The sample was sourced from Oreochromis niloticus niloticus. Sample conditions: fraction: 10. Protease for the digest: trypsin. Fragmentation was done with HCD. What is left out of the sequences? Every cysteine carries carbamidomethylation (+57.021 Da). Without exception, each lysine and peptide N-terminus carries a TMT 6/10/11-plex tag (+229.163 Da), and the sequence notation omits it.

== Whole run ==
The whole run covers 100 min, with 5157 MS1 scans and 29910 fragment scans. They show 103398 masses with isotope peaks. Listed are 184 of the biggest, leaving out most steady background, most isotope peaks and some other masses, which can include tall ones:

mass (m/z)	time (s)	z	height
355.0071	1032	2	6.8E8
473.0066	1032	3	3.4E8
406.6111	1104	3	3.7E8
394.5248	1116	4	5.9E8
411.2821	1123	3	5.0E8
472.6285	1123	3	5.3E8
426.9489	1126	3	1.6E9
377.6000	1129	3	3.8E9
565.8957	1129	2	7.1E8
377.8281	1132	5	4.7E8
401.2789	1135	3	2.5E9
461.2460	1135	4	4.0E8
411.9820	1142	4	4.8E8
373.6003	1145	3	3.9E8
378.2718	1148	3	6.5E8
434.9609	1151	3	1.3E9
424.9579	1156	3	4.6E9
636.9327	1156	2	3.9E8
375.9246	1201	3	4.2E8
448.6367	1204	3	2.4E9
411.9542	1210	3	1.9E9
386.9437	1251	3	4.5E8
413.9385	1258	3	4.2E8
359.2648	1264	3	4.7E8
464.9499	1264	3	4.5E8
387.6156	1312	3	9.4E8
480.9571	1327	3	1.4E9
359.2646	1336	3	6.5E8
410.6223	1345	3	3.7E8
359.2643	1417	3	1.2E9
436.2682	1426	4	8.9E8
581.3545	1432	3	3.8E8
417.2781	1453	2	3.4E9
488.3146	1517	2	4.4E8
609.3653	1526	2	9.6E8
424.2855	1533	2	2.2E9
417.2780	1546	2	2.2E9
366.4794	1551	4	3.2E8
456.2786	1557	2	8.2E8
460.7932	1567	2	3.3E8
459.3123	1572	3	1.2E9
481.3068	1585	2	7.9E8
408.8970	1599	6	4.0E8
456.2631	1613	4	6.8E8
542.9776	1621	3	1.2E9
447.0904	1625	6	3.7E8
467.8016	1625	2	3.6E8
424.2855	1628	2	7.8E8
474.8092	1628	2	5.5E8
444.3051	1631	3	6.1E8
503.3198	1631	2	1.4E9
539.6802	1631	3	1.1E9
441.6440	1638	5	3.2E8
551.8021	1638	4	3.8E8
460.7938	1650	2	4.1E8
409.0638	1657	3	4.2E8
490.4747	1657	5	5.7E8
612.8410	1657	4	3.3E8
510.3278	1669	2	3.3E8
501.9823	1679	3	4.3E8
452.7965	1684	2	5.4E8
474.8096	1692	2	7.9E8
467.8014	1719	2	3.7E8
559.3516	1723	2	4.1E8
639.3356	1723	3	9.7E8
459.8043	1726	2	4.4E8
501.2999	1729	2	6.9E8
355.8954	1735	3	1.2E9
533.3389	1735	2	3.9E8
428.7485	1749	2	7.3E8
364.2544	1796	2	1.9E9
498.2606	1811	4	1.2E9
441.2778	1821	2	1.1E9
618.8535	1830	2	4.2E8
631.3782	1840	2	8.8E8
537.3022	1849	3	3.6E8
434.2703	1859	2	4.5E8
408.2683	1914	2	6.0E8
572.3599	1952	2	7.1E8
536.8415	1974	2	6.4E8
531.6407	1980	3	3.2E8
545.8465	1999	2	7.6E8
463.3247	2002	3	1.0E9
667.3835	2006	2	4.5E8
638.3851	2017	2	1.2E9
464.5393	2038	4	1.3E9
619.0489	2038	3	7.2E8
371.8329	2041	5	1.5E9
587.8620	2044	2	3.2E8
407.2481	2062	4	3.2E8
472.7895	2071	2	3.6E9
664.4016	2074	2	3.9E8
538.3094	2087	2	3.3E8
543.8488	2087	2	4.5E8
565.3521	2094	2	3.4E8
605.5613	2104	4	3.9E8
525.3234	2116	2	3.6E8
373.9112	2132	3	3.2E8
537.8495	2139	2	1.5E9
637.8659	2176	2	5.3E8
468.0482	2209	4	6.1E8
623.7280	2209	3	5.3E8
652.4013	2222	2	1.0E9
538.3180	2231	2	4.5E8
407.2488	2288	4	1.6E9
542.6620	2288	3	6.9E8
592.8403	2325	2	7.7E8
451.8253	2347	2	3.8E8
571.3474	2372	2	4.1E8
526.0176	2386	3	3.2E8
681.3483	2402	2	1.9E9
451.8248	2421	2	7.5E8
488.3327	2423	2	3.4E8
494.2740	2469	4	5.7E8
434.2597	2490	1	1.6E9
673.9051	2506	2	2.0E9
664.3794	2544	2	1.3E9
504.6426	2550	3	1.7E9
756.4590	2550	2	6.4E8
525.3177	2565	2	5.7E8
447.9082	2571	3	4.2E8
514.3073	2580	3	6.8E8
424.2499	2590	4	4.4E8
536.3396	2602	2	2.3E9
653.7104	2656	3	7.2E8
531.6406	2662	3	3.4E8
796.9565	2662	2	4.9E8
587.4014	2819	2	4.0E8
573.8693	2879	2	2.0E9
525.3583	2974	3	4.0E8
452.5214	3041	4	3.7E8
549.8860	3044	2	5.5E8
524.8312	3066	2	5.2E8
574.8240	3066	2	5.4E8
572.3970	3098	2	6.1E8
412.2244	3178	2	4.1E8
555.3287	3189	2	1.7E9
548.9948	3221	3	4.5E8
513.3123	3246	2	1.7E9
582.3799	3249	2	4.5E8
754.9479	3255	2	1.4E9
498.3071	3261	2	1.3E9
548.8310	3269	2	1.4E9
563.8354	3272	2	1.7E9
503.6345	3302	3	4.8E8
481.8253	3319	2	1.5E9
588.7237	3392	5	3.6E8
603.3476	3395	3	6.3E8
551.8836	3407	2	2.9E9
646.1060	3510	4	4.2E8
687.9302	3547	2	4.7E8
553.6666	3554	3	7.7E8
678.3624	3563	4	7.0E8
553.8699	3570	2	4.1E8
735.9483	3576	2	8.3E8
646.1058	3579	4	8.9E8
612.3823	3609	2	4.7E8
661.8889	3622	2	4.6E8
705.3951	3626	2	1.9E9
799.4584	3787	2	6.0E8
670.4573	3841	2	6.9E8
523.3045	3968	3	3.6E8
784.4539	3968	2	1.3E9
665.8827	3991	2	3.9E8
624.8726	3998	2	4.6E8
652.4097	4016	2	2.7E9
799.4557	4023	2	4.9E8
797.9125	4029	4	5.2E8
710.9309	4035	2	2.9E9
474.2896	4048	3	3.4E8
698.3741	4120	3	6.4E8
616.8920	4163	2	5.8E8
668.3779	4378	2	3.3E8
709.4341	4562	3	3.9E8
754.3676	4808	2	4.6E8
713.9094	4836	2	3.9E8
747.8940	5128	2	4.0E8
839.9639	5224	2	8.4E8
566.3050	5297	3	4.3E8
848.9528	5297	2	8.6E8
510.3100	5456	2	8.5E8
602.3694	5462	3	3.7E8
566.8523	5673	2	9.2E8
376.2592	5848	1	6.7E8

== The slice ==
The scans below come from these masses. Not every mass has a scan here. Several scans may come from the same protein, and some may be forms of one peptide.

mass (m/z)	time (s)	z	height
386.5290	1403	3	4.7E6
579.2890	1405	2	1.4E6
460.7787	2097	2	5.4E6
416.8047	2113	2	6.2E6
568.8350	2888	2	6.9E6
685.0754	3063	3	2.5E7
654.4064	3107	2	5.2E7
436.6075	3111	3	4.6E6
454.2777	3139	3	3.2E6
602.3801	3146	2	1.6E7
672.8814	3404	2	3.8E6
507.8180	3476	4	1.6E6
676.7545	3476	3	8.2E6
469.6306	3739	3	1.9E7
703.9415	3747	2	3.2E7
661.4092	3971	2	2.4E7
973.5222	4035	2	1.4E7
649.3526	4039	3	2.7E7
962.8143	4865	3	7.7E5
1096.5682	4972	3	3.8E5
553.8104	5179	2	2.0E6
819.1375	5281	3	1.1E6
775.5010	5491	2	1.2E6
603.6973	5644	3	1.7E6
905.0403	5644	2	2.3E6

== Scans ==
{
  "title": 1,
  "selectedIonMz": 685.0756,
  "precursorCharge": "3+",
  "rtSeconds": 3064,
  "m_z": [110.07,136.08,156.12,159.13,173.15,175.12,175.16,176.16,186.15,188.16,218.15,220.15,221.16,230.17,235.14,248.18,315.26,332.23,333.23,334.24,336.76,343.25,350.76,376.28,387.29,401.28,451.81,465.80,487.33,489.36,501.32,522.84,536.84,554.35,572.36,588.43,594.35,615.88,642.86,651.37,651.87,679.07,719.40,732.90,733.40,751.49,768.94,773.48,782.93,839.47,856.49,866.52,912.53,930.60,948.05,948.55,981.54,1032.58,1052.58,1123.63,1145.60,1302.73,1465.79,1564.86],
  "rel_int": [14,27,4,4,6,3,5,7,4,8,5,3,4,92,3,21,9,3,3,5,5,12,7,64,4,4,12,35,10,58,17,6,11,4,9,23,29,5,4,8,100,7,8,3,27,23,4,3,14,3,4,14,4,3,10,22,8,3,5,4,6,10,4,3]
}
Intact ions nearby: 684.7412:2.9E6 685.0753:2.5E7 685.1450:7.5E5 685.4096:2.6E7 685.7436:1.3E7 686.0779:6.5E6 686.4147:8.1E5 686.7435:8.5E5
Match: LKTEAADDYVIK (very high)
Explained peaks:
376.28	y1
489.36	y2
588.43	y3
751.49	y4
866.52	y5
981.54	y6
1052.58	y7
1123.63	y8
343.25	b1
350.76	b2^2
401.28	b3^2
930.60	b4
465.80	b4^2
501.32	b5^2
536.84	b6^2
594.35	b7^2
1302.73	b8
651.87	b8^2
1465.79	b9
733.40	b9^2
1564.86	b10
782.93	b10^2
839.47	b11^2
642.86	b8-H2O^2
315.26	a1
679.07	precursor-H2O^3
136.08	Y immonium
230.17	cleaved tag

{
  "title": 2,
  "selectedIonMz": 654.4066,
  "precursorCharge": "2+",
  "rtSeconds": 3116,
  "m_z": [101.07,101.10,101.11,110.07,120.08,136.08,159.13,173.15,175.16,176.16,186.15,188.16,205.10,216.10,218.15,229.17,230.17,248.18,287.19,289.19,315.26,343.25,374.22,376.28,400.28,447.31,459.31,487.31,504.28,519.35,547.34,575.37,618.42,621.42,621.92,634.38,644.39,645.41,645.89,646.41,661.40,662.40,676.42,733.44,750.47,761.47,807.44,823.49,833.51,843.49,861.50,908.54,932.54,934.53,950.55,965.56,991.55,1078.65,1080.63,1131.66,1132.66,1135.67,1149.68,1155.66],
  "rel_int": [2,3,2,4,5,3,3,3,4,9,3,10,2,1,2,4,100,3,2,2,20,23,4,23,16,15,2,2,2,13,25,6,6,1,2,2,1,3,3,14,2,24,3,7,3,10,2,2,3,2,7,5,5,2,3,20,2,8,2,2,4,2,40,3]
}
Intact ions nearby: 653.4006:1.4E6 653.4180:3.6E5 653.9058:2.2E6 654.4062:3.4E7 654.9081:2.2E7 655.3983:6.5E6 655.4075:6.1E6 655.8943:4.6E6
Match: LGFVSQAK (very high)
Explained peaks:
376.28	y1
447.31	y2
575.37	y3
662.40	y4
761.47	y5
908.54	y6
965.56	y7
343.25	b1
400.28	b2
547.34	b3
646.41	b4
733.44	b5
861.50	b6
932.54	b7
644.39	y4-H2O
843.49	b6-H2O
315.26	a1
519.35	a3
618.42	a4
833.51	a6
645.41	precursor-H2O^2
645.89	precursor-NH3^2
205.10	int GF
216.10	int SQ
101.07	Q immonium
120.08	F immonium
230.17	cleaved tag

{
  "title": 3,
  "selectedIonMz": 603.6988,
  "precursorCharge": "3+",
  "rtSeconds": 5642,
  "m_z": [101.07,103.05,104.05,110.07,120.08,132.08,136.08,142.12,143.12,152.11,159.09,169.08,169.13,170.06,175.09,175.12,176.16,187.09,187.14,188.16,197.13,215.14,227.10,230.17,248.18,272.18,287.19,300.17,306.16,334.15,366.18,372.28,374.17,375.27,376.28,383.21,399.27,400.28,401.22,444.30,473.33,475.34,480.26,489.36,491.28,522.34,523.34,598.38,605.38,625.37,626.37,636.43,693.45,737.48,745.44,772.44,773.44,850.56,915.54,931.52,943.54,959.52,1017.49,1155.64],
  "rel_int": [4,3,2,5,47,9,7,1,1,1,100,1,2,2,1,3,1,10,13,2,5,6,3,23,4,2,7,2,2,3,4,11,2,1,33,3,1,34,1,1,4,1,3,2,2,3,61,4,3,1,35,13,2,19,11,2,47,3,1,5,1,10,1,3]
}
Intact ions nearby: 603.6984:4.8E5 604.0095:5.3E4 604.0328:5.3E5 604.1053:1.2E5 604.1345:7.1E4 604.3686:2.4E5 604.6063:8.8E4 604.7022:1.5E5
Match: GIPEFWLTIFK (high)
Explained peaks:
376.28	y1
523.34	y2
636.43	y3
737.48	y4
850.56	y5
287.19	b1
400.28	b2
626.37	b4
773.44	b5
959.52	b6
1155.64	b8-H2O
372.28	a2
598.38	a4
745.44	a5
931.52	a6
187.14	int LT-CO
197.13	int LT-H2O
215.14	int LT
227.10	int PE
272.18	int WL-CO
300.17	int WL
306.16	int FW-CO
334.15	int FW
374.17	int PEF
383.21	int WLT-H2O
401.22	int WLT
120.08	F immonium
159.09	W immonium
230.17	cleaved tag

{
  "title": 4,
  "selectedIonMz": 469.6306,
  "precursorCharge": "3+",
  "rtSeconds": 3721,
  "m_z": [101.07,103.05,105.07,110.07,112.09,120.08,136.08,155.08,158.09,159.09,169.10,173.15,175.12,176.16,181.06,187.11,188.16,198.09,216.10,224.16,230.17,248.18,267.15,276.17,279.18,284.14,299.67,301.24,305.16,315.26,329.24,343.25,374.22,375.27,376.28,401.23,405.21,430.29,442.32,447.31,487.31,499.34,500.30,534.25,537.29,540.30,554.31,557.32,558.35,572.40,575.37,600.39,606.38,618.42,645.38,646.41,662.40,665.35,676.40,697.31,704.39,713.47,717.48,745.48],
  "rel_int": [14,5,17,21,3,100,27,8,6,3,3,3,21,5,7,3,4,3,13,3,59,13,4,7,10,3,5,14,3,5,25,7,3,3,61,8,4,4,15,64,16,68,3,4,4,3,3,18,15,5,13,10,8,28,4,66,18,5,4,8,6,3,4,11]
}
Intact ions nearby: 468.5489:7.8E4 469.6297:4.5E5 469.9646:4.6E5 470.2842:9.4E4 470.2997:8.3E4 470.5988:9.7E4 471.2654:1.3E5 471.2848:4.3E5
Relative to scan 2, this peptide measures about 99.07 Da heavier. The peaks in common include scan 2's y1, y2, y3 and y4. Shifted by that mass: scan 2's b1 to 442.32 (b2 here), b2 to 499.34 (b3 here), b3 to 646.41 (b4 here), b4 to 745.48 (b5 here).
Match: VLGFVSQAK (very high)
Explained peaks:
376.28	y1
447.31	y2
224.16	y2^2
575.37	y3
662.40	y4
329.24	b1
442.32	b2
499.34	b3
646.41	b4
745.48	b5
430.29	y2-NH3
558.35	y3-NH3
645.38	y4-NH3
301.24	a1
618.42	a4
717.48	a5
169.10	int VS-H2O
187.11	int VS
198.09	int SQ-H2O
216.10	int SQ
101.07	Q immonium
120.08	F immonium
230.17	cleaved tag

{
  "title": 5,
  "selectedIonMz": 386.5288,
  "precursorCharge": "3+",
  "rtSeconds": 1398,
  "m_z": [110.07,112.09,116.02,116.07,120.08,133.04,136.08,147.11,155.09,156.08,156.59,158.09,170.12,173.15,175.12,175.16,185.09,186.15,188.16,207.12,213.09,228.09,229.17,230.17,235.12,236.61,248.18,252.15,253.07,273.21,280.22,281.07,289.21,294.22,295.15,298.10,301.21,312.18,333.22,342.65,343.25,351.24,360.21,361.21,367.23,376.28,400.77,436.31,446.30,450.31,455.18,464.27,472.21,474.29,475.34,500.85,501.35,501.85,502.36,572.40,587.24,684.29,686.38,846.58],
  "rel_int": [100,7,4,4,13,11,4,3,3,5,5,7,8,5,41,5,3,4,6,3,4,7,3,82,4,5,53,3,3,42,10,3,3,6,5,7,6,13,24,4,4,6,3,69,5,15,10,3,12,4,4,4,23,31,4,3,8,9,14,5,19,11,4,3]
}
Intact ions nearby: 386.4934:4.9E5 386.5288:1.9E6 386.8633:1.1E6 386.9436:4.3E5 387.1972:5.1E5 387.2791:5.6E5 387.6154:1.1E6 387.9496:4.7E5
Match: MIPDCHR (very high)
Explained peaks:
175.12	y1
312.18	y2
156.59	y2^2
472.21	y3
236.61	y3^2
587.24	y4
684.29	y5
342.65	y5^2
361.21	b1
474.29	b2
686.38	b4
158.09	y1-NH3
295.15	y2-NH3
455.18	y3-NH3
228.09	y3-NH3^2
333.22	a1
446.30	a2
185.09	int PD-CO
213.09	int PD
298.10	int CH
110.07	H immonium
112.09	R-NH3 immonium
133.04	C(cam) immonium
230.17	cleaved tag

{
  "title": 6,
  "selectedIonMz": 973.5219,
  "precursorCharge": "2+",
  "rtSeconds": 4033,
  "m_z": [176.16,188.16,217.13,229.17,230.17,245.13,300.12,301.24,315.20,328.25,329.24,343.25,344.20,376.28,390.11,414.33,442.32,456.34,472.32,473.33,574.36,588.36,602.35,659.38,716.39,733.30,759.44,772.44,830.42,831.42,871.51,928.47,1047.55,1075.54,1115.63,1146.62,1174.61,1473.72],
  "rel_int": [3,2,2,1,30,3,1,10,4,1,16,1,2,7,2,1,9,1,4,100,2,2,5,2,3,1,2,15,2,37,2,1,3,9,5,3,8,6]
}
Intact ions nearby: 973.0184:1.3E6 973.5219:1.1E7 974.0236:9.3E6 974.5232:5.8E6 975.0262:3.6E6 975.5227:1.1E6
Match: VLCGGDPFVPSDPK (very high)
Explained peaks:
376.28	y1
473.33	y2
588.36	y3
772.44	y5
871.51	y6
1115.63	y8
329.24	b1
442.32	b2
602.35	b3
659.38	b4
716.39	b5
831.42	b6
928.47	b7
1075.54	b8
1174.61	b9
1473.72	b12
301.24	a1
414.33	a2
574.36	a3
1047.55	a8
1146.62	a9
217.13	int PF-CO
245.13	int PF
300.12	int PSD
344.20	int PFV
390.11	int CGGD
230.17	cleaved tag

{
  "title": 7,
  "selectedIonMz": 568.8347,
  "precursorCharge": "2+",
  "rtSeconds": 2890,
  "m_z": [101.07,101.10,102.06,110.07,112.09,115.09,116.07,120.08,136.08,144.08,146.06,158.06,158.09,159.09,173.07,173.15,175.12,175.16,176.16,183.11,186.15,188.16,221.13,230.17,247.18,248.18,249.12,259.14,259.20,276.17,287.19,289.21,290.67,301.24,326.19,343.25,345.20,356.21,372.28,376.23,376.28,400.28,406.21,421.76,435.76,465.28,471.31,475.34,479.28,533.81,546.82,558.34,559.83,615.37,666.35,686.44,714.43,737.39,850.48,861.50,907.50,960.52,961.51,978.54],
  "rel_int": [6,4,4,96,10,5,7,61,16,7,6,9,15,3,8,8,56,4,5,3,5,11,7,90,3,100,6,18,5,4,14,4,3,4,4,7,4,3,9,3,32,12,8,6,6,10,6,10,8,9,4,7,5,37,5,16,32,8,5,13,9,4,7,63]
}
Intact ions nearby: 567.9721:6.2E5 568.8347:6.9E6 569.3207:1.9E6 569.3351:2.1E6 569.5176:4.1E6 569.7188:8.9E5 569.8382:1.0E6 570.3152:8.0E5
Match: GLASGVFTR (very high)
Explained peaks:
175.12	y1
276.17	y2
666.35	y6
737.39	y7
850.48	y8
287.19	b1
400.28	b2
471.31	b3
558.34	b4
615.37	b5
714.43	b6
861.50	b7
158.09	y1-NH3
259.14	y2-NH3
406.21	y3-NH3
259.20	a1
372.28	a2
686.44	a6
559.83	precursor-H2O^2
112.09	R-NH3 immonium
120.08	F immonium
230.17	cleaved tag

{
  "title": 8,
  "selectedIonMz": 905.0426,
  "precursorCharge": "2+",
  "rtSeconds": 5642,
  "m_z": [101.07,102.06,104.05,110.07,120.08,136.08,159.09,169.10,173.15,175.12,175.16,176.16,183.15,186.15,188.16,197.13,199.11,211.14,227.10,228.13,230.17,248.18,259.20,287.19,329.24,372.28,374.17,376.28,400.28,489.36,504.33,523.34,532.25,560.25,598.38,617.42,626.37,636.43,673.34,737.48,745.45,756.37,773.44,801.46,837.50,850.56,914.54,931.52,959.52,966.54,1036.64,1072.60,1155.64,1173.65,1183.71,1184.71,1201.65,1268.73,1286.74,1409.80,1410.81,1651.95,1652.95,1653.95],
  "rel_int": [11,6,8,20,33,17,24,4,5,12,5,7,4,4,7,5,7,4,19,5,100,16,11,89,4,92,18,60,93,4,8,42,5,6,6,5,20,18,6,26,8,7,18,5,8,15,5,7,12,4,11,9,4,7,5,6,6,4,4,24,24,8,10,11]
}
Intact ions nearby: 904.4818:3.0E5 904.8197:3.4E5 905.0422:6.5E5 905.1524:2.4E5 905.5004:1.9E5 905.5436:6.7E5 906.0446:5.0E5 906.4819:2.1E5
The same neutral mass as scan 3, at another charge and at about the same time. The peaks in common include that scan's b4, b5, b6, y1, y2, y3, y4 and y5.
Match: GIPEFWLTIFK (very high)
Explained peaks:
376.28	y1
523.34	y2
636.43	y3
737.48	y4
850.56	y5
1036.64	y6
1183.71	y7
1409.80	y9
287.19	b1
400.28	b2
626.37	b4
773.44	b5
959.52	b6
1072.60	b7
1173.65	b8
1286.74	b9
1155.64	b8-H2O
1268.73	b9-H2O
259.20	a1
372.28	a2
598.38	a4
745.45	a5
931.52	a6
183.15	int IP-CO
199.11	int PE-CO
211.14	int IP
227.10	int PE
374.17	int PEF
560.25	int PEFW
673.34	int PEFWL
102.06	E immonium
120.08	F immonium
159.09	W immonium
230.17	cleaved tag
1184.71	y7 13C
1410.81	y9 13C

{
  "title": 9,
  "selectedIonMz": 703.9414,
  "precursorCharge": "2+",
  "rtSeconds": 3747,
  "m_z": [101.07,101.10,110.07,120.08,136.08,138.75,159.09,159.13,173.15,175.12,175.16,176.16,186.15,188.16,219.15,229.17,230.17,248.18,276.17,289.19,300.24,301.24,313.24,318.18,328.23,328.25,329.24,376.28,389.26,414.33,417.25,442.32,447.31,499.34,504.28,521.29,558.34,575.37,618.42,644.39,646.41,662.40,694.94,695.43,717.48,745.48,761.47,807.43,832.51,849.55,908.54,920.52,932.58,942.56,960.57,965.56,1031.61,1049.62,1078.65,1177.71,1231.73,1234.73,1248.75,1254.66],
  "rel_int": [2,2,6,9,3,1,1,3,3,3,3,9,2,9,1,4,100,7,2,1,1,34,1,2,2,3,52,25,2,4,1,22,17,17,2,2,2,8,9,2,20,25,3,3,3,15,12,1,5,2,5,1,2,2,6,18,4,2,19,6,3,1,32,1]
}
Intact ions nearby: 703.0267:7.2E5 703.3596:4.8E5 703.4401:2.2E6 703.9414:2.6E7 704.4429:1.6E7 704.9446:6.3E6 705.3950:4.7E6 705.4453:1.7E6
Same neutral mass as scan 4, at another charge and at about the same time. Recurring here: scan 4's b2, b3, b4, b5, y1, y2, y3 and y4.
Match: VLGFVSQAK (very high)
Explained peaks:
376.28	y1
447.31	y2
575.37	y3
662.40	y4
761.47	y5
908.54	y6
965.56	y7
1078.65	y8
329.24	b1
442.32	b2
499.34	b3
646.41	b4
745.48	b5
832.51	b6
960.57	b7
1031.61	b8
558.34	y3-NH3
644.39	y4-H2O
942.56	b7-H2O
301.24	a1
414.33	a2
618.42	a4
717.48	a5
932.58	a7
694.94	precursor-H2O^2
695.43	precursor-NH3^2
318.18	int LGF
417.25	int LGFV
101.07	Q immonium
120.08	F immonium
230.17	cleaved tag

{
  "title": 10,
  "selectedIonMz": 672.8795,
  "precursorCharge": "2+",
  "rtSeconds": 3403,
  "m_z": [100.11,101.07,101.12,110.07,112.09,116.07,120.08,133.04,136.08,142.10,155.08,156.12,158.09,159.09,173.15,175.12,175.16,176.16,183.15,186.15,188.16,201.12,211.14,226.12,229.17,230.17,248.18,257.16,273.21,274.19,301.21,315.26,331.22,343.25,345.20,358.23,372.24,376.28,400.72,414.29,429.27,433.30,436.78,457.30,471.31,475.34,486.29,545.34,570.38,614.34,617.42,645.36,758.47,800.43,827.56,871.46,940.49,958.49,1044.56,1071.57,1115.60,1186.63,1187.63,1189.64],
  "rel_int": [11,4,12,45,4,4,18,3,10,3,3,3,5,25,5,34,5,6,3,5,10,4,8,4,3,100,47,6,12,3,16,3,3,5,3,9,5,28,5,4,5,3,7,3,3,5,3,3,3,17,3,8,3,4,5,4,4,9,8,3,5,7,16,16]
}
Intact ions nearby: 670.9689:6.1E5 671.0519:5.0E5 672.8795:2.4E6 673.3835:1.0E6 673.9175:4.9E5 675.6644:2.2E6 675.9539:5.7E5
Match: AGAGQWASLVR (very high)
Explained peaks:
175.12	y1
274.19	y2
545.34	y5
1044.56	y10
301.21	b1
358.23	b2
429.27	b3
486.29	b4
614.34	b5
800.43	b6
871.46	b7
958.49	b8
1071.57	b9
158.09	y1-NH3
257.16	y2-NH3
940.49	b8-H2O
273.21	a1
101.07	Q immonium
112.09	R-NH3 immonium
159.09	W immonium
230.17	cleaved tag

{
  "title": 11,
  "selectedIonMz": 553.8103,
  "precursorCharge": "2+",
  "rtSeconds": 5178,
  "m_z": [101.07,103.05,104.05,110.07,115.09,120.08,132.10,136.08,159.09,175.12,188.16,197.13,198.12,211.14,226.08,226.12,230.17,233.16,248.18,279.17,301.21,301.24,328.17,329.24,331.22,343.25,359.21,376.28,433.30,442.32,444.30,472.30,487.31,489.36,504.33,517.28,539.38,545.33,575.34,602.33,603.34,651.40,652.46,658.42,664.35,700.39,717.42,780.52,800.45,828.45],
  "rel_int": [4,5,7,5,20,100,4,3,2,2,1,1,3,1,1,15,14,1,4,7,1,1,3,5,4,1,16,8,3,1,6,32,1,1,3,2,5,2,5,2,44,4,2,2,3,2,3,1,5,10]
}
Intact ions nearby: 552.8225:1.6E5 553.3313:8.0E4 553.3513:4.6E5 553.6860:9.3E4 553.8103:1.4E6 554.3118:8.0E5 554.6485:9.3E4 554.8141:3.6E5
Match: EIMPQFL (very high)
Explained peaks:
132.10	y1
279.17	y2
359.21	b1
472.30	b2
603.34	b3
700.39	b4
828.45	b5
331.22	a1
444.30	a2
575.34	a3
800.45	a5
198.12	int PQ-CO
226.12	int PQ
101.07	Q immonium
104.05	M immonium
120.08	F immonium
230.17	cleaved tag

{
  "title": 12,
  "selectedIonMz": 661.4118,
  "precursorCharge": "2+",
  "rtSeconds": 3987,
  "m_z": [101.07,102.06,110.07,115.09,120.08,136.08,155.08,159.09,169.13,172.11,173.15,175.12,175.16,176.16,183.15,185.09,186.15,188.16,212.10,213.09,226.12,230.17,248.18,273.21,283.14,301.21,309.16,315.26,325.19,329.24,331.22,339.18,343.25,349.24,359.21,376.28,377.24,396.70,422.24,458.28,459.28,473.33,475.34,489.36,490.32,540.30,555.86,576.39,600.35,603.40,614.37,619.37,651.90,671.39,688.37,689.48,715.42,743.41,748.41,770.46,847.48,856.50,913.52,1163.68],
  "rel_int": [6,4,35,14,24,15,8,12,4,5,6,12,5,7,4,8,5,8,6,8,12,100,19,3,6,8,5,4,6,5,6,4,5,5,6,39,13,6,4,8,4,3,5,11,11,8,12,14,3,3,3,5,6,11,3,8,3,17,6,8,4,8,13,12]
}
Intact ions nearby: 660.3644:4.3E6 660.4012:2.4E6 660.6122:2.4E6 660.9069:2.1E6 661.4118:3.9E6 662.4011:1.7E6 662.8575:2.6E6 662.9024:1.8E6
Match: FLEEVVK (very high)
Explained peaks:
376.28	y1
475.34	y2
377.24	b1
490.32	b2
619.37	b3
748.41	b4
847.48	b5
349.24	a1
102.06	E immonium
120.08	F immonium
230.17	cleaved tag

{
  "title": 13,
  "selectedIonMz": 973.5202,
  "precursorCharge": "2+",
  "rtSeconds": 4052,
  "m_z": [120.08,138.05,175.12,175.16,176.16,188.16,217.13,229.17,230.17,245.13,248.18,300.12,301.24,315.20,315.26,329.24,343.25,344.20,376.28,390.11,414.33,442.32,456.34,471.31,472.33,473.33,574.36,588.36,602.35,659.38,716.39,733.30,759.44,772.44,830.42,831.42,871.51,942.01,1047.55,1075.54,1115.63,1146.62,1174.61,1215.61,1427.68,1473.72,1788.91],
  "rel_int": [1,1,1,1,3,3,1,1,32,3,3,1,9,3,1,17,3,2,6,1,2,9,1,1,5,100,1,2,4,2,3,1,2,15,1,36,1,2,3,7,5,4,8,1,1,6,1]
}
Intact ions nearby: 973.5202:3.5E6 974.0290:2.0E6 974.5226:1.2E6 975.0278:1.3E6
Same precursor as scan 6 and at about the same time. The peaks in common include scan 6's b9, b12, y1, y2, y3, y5, y6 and y8.
Match: VLCGGDPFVPSDPK (very high)
Explained peaks:
376.28	y1
473.33	y2
588.36	y3
772.44	y5
871.51	y6
1115.63	y8
329.24	b1
442.32	b2
602.35	b3
659.38	b4
716.39	b5
831.42	b6
1075.54	b8
1174.61	b9
1473.72	b12
301.24	a1
414.33	a2
574.36	a3
1047.55	a8
1146.62	a9
217.13	int PF-CO
245.13	int PF
300.12	int PSD
344.20	int PFV
390.11	int CGGD
120.08	F immonium
230.17	cleaved tag

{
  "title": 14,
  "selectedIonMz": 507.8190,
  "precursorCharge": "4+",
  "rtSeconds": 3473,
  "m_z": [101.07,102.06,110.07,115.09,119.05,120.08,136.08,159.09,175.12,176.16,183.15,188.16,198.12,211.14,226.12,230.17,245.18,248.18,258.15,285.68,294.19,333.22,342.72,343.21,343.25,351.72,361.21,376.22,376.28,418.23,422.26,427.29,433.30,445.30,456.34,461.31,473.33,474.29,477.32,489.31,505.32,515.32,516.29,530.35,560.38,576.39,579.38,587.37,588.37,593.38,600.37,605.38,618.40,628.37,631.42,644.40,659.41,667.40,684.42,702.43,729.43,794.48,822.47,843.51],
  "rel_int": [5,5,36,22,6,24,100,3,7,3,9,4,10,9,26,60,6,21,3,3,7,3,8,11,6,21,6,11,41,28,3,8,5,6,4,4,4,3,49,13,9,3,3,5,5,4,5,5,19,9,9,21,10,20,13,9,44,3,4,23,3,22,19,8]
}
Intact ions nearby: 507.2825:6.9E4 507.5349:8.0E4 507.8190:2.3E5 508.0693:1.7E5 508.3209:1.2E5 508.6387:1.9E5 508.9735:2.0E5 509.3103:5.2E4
Match: MGPLISKPQLEK (very high)
Explained peaks:
376.28	y1
505.32	y2
618.40	y3
843.51	y5
422.26	y5^2
644.40	y7^2
361.21	b1
418.23	b2
628.37	b4
593.38	b7^2
729.43	y4-NH3
333.22	a1
600.37	a4
101.07	Q immonium
102.06	E immonium
230.17	cleaved tag

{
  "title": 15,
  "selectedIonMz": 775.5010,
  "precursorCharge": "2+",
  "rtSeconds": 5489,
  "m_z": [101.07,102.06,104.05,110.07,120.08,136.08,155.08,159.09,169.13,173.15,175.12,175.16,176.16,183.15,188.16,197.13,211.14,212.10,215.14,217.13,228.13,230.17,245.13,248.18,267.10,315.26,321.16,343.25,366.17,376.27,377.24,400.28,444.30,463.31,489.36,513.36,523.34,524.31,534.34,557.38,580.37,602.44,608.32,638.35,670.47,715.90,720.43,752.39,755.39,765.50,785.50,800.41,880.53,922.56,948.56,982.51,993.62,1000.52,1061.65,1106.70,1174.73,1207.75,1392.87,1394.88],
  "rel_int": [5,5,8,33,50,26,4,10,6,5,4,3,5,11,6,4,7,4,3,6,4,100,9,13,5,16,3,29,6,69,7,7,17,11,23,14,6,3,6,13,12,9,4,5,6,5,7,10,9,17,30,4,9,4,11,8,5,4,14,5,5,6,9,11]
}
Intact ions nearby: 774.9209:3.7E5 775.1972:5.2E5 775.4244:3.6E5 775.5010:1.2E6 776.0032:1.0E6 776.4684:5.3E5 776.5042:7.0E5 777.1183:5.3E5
Match: LTLLDYLIK (low); alternatively LTLLDYLLK (low)
Leucine and isoleucine cannot be told apart here.
Explained peaks (top candidate):
376.27	y1
489.36	y2
602.44	y3
765.50	y4
880.53	y5
993.62	y6
1106.70	y7
1207.75	y8
343.25	b1
444.30	b2
557.38	b3
670.47	b4
785.50	b5
948.56	b6
1061.65	b7
1174.73	b8
315.26	a1
136.08	Y immonium
230.17	cleaved tag

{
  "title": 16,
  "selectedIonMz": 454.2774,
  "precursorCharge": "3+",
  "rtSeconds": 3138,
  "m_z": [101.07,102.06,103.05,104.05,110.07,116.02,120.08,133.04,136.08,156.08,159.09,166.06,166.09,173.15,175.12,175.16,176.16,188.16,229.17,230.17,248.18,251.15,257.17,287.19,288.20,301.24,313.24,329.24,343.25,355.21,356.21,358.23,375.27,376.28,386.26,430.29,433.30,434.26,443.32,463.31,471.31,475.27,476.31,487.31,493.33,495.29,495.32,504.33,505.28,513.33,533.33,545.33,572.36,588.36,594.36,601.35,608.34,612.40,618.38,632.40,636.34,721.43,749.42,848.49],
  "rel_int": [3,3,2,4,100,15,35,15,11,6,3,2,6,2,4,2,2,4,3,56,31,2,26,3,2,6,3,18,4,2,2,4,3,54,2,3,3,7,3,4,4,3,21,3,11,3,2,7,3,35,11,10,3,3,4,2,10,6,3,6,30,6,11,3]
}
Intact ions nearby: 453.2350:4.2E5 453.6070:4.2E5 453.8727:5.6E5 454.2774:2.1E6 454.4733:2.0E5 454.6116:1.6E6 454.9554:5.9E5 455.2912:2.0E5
Match: VFCLVHK (very high)
Explained peaks:
376.28	y1
513.33	y2
257.17	y2^2
612.40	y3
329.24	b1
476.31	b2
636.34	b3
749.42	b4
848.49	b5
495.32	y2-H2O
301.24	a1
608.34	a3
721.43	a4
110.07	H immonium
120.08	F immonium
133.04	C(cam) immonium
230.17	cleaved tag

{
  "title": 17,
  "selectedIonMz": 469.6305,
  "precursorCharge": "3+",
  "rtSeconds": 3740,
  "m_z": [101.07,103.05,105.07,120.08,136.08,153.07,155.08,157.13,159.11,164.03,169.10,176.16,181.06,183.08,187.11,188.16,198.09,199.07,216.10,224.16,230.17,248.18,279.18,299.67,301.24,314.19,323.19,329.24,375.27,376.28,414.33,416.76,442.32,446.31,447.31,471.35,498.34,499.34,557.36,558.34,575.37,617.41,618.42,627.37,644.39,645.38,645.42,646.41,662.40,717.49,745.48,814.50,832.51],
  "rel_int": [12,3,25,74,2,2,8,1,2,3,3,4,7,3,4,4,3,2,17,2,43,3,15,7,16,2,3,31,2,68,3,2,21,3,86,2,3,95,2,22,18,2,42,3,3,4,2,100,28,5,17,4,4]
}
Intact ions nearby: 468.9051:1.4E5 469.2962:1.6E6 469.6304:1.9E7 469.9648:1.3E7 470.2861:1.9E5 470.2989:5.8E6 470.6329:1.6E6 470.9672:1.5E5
The same precursor as scan 4 and at about the same time. Recurring here: scan 4's b3, b4, b5, y1, y2, y2^2, y3 and y4.
Match: VLGFVSQAK (very high)
Explained peaks:
376.28	y1
447.31	y2
224.16	y2^2
575.37	y3
662.40	y4
329.24	b1
442.32	b2
499.34	b3
646.41	b4
745.48	b5
832.51	b6
557.36	y3-H2O
558.34	y3-NH3
644.39	y4-H2O
645.38	y4-NH3
323.19	y4-NH3^2
814.50	b6-H2O
301.24	a1
414.33	a2
471.35	a3
618.42	a4
717.49	a5
159.11	int VS-CO
169.10	int VS-H2O
187.11	int VS
198.09	int SQ-H2O
216.10	int SQ
101.07	Q immonium
120.08	F immonium
230.17	cleaved tag

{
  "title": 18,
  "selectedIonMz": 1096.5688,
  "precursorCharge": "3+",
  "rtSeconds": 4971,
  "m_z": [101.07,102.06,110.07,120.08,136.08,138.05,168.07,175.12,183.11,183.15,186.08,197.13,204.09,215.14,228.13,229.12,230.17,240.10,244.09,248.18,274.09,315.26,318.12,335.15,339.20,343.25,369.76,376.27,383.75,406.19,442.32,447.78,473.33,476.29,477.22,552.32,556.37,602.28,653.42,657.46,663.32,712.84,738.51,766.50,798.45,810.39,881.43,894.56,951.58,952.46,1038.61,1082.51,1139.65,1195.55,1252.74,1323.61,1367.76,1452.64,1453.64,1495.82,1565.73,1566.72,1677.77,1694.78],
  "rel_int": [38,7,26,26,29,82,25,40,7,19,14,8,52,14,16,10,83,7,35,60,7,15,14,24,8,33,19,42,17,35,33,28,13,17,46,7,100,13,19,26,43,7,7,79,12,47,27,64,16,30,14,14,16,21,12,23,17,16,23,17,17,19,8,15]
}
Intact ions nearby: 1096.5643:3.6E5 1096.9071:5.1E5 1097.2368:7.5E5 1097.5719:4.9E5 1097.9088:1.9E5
Match: LVNPIQGSTLDQVQLEQNEAAFSVAACR (very high)
Explained peaks:
175.12	y1
335.15	y2
406.19	y3
477.22	y4
663.32	y6
810.39	y7
881.43	y8
952.46	y9
1195.55	y11
1323.61	y12
1452.64	y13
1565.73	y14
343.25	b1
442.32	b2
556.37	b3
653.42	b4
766.50	b5
894.56	b6
951.58	b7
1038.61	b8
1139.65	b9
1252.74	b10
1367.76	b11
1495.82	b12
318.12	y2-NH3
315.26	a1
738.51	a5
197.13	int TL-H2O
215.14	int TL
228.13	int QV
229.12	int LD
244.09	int DQ
339.20	int PIQ
101.07	Q immonium
102.06	E immonium
120.08	F immonium
230.17	cleaved tag
1453.64	y13 13C
1566.72	y14 13C

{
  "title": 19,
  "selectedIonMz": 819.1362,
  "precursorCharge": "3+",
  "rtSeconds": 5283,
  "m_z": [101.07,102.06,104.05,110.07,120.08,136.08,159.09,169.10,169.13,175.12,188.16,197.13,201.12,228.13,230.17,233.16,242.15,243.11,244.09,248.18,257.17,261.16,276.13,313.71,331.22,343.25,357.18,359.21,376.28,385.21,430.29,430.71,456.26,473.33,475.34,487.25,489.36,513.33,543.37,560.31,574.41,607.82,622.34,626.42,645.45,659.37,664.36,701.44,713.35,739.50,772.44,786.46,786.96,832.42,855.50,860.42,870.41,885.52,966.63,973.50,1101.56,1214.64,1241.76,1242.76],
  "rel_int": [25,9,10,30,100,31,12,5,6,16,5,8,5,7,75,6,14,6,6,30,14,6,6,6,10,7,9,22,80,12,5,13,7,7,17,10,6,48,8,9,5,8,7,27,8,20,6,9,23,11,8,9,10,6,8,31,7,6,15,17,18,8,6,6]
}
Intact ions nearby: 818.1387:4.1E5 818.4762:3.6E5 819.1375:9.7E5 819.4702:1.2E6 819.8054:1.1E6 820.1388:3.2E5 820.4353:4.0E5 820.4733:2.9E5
Match: EPPCFLQLFQGGLIIHK (very high)
Explained peaks:
376.28	y1
513.33	y2
257.17	y2^2
626.42	y3
313.71	y3^2
739.50	y4
966.63	y7
1241.76	y9
359.21	b1
456.26	b2
713.35	b4
860.42	b5
973.50	b6
1101.56	b7
1214.64	b8
331.22	a1
228.13	int GGL
233.16	int FL-CO
242.15	int LQ
243.11	int QGG
261.16	int FL
276.13	int FQ
101.07	Q immonium
102.06	E immonium
110.07	H immonium
120.08	F immonium
230.17	cleaved tag
1242.76	y9 13C

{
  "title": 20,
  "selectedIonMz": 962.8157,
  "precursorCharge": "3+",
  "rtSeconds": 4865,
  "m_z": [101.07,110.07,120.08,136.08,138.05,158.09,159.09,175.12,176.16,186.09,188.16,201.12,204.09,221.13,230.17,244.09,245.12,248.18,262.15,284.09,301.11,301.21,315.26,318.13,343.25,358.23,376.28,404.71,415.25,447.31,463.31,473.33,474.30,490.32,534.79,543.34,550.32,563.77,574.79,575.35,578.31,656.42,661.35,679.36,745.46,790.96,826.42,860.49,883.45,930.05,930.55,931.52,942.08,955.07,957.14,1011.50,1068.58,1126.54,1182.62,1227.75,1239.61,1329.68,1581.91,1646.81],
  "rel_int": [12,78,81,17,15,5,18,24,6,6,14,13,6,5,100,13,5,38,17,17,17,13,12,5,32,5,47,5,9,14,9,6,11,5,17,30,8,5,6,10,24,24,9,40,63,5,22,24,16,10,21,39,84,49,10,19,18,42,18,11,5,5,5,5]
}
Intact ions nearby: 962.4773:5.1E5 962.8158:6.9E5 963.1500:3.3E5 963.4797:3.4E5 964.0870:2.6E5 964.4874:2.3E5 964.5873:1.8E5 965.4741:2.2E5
Match: not identified

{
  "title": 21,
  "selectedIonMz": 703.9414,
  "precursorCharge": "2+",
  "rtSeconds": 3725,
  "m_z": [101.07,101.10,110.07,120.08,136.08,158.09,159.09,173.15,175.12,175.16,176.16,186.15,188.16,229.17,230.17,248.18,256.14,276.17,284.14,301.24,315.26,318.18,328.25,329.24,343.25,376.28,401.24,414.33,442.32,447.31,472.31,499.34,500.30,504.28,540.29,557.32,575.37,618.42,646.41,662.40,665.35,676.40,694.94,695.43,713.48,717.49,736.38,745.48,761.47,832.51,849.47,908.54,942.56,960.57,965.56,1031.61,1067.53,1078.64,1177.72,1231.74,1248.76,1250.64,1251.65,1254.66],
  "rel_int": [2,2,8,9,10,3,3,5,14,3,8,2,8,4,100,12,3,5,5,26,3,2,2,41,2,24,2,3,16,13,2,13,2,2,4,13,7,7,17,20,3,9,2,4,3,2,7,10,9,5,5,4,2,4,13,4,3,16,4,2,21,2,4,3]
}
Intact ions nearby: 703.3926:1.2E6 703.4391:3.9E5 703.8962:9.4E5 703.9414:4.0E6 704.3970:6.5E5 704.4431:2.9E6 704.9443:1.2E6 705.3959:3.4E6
The same precursor as scan 9 and at about the same time. Shared peaks include scan 9's y1, y2, y3, y4, y5, y6, y7 and y8.
Match: VLGFVSQAK (very high)
Explained peaks:
376.28	y1
447.31	y2
575.37	y3
662.40	y4
761.47	y5
908.54	y6
965.56	y7
1078.64	y8
329.24	b1
442.32	b2
499.34	b3
646.41	b4
745.48	b5
832.51	b6
960.57	b7
1031.61	b8
942.56	b7-H2O
301.24	a1
414.33	a2
618.42	a4
717.49	a5
694.94	precursor-H2O^2
695.43	precursor-NH3^2
318.18	int LGF
101.07	Q immonium
120.08	F immonium
230.17	cleaved tag

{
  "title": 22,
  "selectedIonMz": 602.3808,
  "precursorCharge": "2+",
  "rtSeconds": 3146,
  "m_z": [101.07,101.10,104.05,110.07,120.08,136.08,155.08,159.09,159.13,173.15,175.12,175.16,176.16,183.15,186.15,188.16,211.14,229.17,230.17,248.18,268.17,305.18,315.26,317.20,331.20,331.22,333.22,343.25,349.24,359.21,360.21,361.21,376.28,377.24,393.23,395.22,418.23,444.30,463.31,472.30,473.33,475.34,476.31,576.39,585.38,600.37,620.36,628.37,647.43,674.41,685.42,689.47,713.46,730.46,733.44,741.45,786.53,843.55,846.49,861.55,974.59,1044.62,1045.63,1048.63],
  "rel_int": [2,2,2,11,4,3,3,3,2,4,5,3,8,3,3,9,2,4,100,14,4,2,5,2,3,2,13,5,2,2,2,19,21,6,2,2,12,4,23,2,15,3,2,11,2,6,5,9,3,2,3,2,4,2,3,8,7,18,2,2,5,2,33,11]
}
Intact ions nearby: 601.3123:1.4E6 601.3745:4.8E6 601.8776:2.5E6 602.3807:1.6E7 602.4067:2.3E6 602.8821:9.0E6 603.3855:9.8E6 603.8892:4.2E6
Relative to scan 14, this peptide measures about 824.50 Da lighter. Recurring here: scan 14's b1, b2, b4 and y1.
Match: MGPLISK (very high)
Explained peaks:
376.28	y1
463.31	y2
576.39	y3
689.47	y4
786.53	y5
843.55	y6
361.21	b1
418.23	b2
628.37	b4
741.45	b5
333.22	a1
600.37	a4
713.46	a5
268.17	int GPL
104.05	M immonium
230.17	cleaved tag

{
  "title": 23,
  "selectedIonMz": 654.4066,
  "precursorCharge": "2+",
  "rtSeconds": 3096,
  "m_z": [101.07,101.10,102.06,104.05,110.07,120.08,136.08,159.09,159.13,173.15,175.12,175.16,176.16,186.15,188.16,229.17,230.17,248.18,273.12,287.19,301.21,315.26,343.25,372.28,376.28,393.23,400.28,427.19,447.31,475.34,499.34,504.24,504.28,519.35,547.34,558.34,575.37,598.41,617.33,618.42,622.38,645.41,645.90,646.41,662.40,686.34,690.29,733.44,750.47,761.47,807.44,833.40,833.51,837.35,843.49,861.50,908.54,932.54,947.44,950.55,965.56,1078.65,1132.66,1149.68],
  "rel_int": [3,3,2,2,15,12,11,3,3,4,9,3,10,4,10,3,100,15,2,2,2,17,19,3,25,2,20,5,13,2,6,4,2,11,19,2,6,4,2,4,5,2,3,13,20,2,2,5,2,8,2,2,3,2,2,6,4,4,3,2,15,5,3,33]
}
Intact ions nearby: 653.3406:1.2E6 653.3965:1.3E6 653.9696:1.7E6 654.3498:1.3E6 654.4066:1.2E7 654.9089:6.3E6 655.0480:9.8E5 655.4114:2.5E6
Same precursor as scan 2 and at about the same time. Recurring here: that scan's b7, y1, y2, y3, y4, y5, y6 and y7.
Match: LGFVSQAK (very high)
Explained peaks:
376.28	y1
447.31	y2
575.37	y3
662.40	y4
761.47	y5
908.54	y6
965.56	y7
343.25	b1
400.28	b2
547.34	b3
646.41	b4
733.44	b5
861.50	b6
932.54	b7
558.34	y3-NH3
843.49	b6-H2O
315.26	a1
372.28	a2
519.35	a3
618.42	a4
833.51	a6
645.41	precursor-H2O^2
645.90	precursor-NH3^2
101.07	Q immonium
120.08	F immonium
230.17	cleaved tag

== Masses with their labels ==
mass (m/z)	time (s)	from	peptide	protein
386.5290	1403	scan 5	MIPDCHR	TBCA
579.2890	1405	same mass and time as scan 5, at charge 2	MIPDCHR	TBCA
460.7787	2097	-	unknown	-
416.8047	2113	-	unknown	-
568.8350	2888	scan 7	GLASGVFTR	ALDH9A1
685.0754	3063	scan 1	LKTEAADDYVIK	TBCA
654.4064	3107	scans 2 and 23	LGFVSQAK	ALDH9A1
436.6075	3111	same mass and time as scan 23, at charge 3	LGFVSQAK	ALDH9A1
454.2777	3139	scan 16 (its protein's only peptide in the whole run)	VFCLVHK	RRAGA (rests on one peptide)
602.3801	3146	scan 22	MGPLISK	ALDH9A1
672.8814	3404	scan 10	AGAGQWASLVR	SF3B3
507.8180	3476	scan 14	MGPLISKPQLEK	ALDH9A1
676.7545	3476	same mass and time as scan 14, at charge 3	MGPLISKPQLEK	ALDH9A1
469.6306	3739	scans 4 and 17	VLGFVSQAK	ALDH9A1
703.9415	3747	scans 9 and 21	VLGFVSQAK	ALDH9A1
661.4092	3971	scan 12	FLEEVVK	ALDH9A1
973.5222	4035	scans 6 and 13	VLCGGDPFVPSDPK	ALDH9A1
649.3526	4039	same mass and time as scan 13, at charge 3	VLCGGDPFVPSDPK	ALDH9A1
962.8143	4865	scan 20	unknown	-
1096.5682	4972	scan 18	LVNPIQGSTLDQVQLEQNEAAFSVAACR	SF3B3
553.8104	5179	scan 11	EIMPQFL	ALDH9A1
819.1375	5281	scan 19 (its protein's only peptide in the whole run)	EPPCFLQLFQGGLIIHK	svild (rests on one peptide)
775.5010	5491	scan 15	LTLLDYLIK (I or L uncertain)	epn3a
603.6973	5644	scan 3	GIPEFWLTIFK	a variant or close relative of NAP1L1
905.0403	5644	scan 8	GIPEFWLTIFK	a variant or close relative of NAP1L1

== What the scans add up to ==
- Scans 1 and 5: 2 peptides of Tubulin-specific chaperone A (TBCA, I3KEB6). These scans cover residues 40-51 and 63-69 of its 108 residues.
- Scans 2, 4, 6, 7, 9, 11, 12, 13, 14, 17, 21, 22 and 23: 8 peptides of Aldehyde dehydrogenase 9 family, member A1a, tandem duplicate 2 (ALDH9A1, A0A669D9C5). These scans cover residues 310-321, 338-358, 364-377 and 456-464 of its 532 residues.
- Scans 10 and 18: 2 peptides of Splicing factor 3B subunit 3 (SF3B3, I3JYZ8). These scans cover residues 857-895 of its 1217 residues.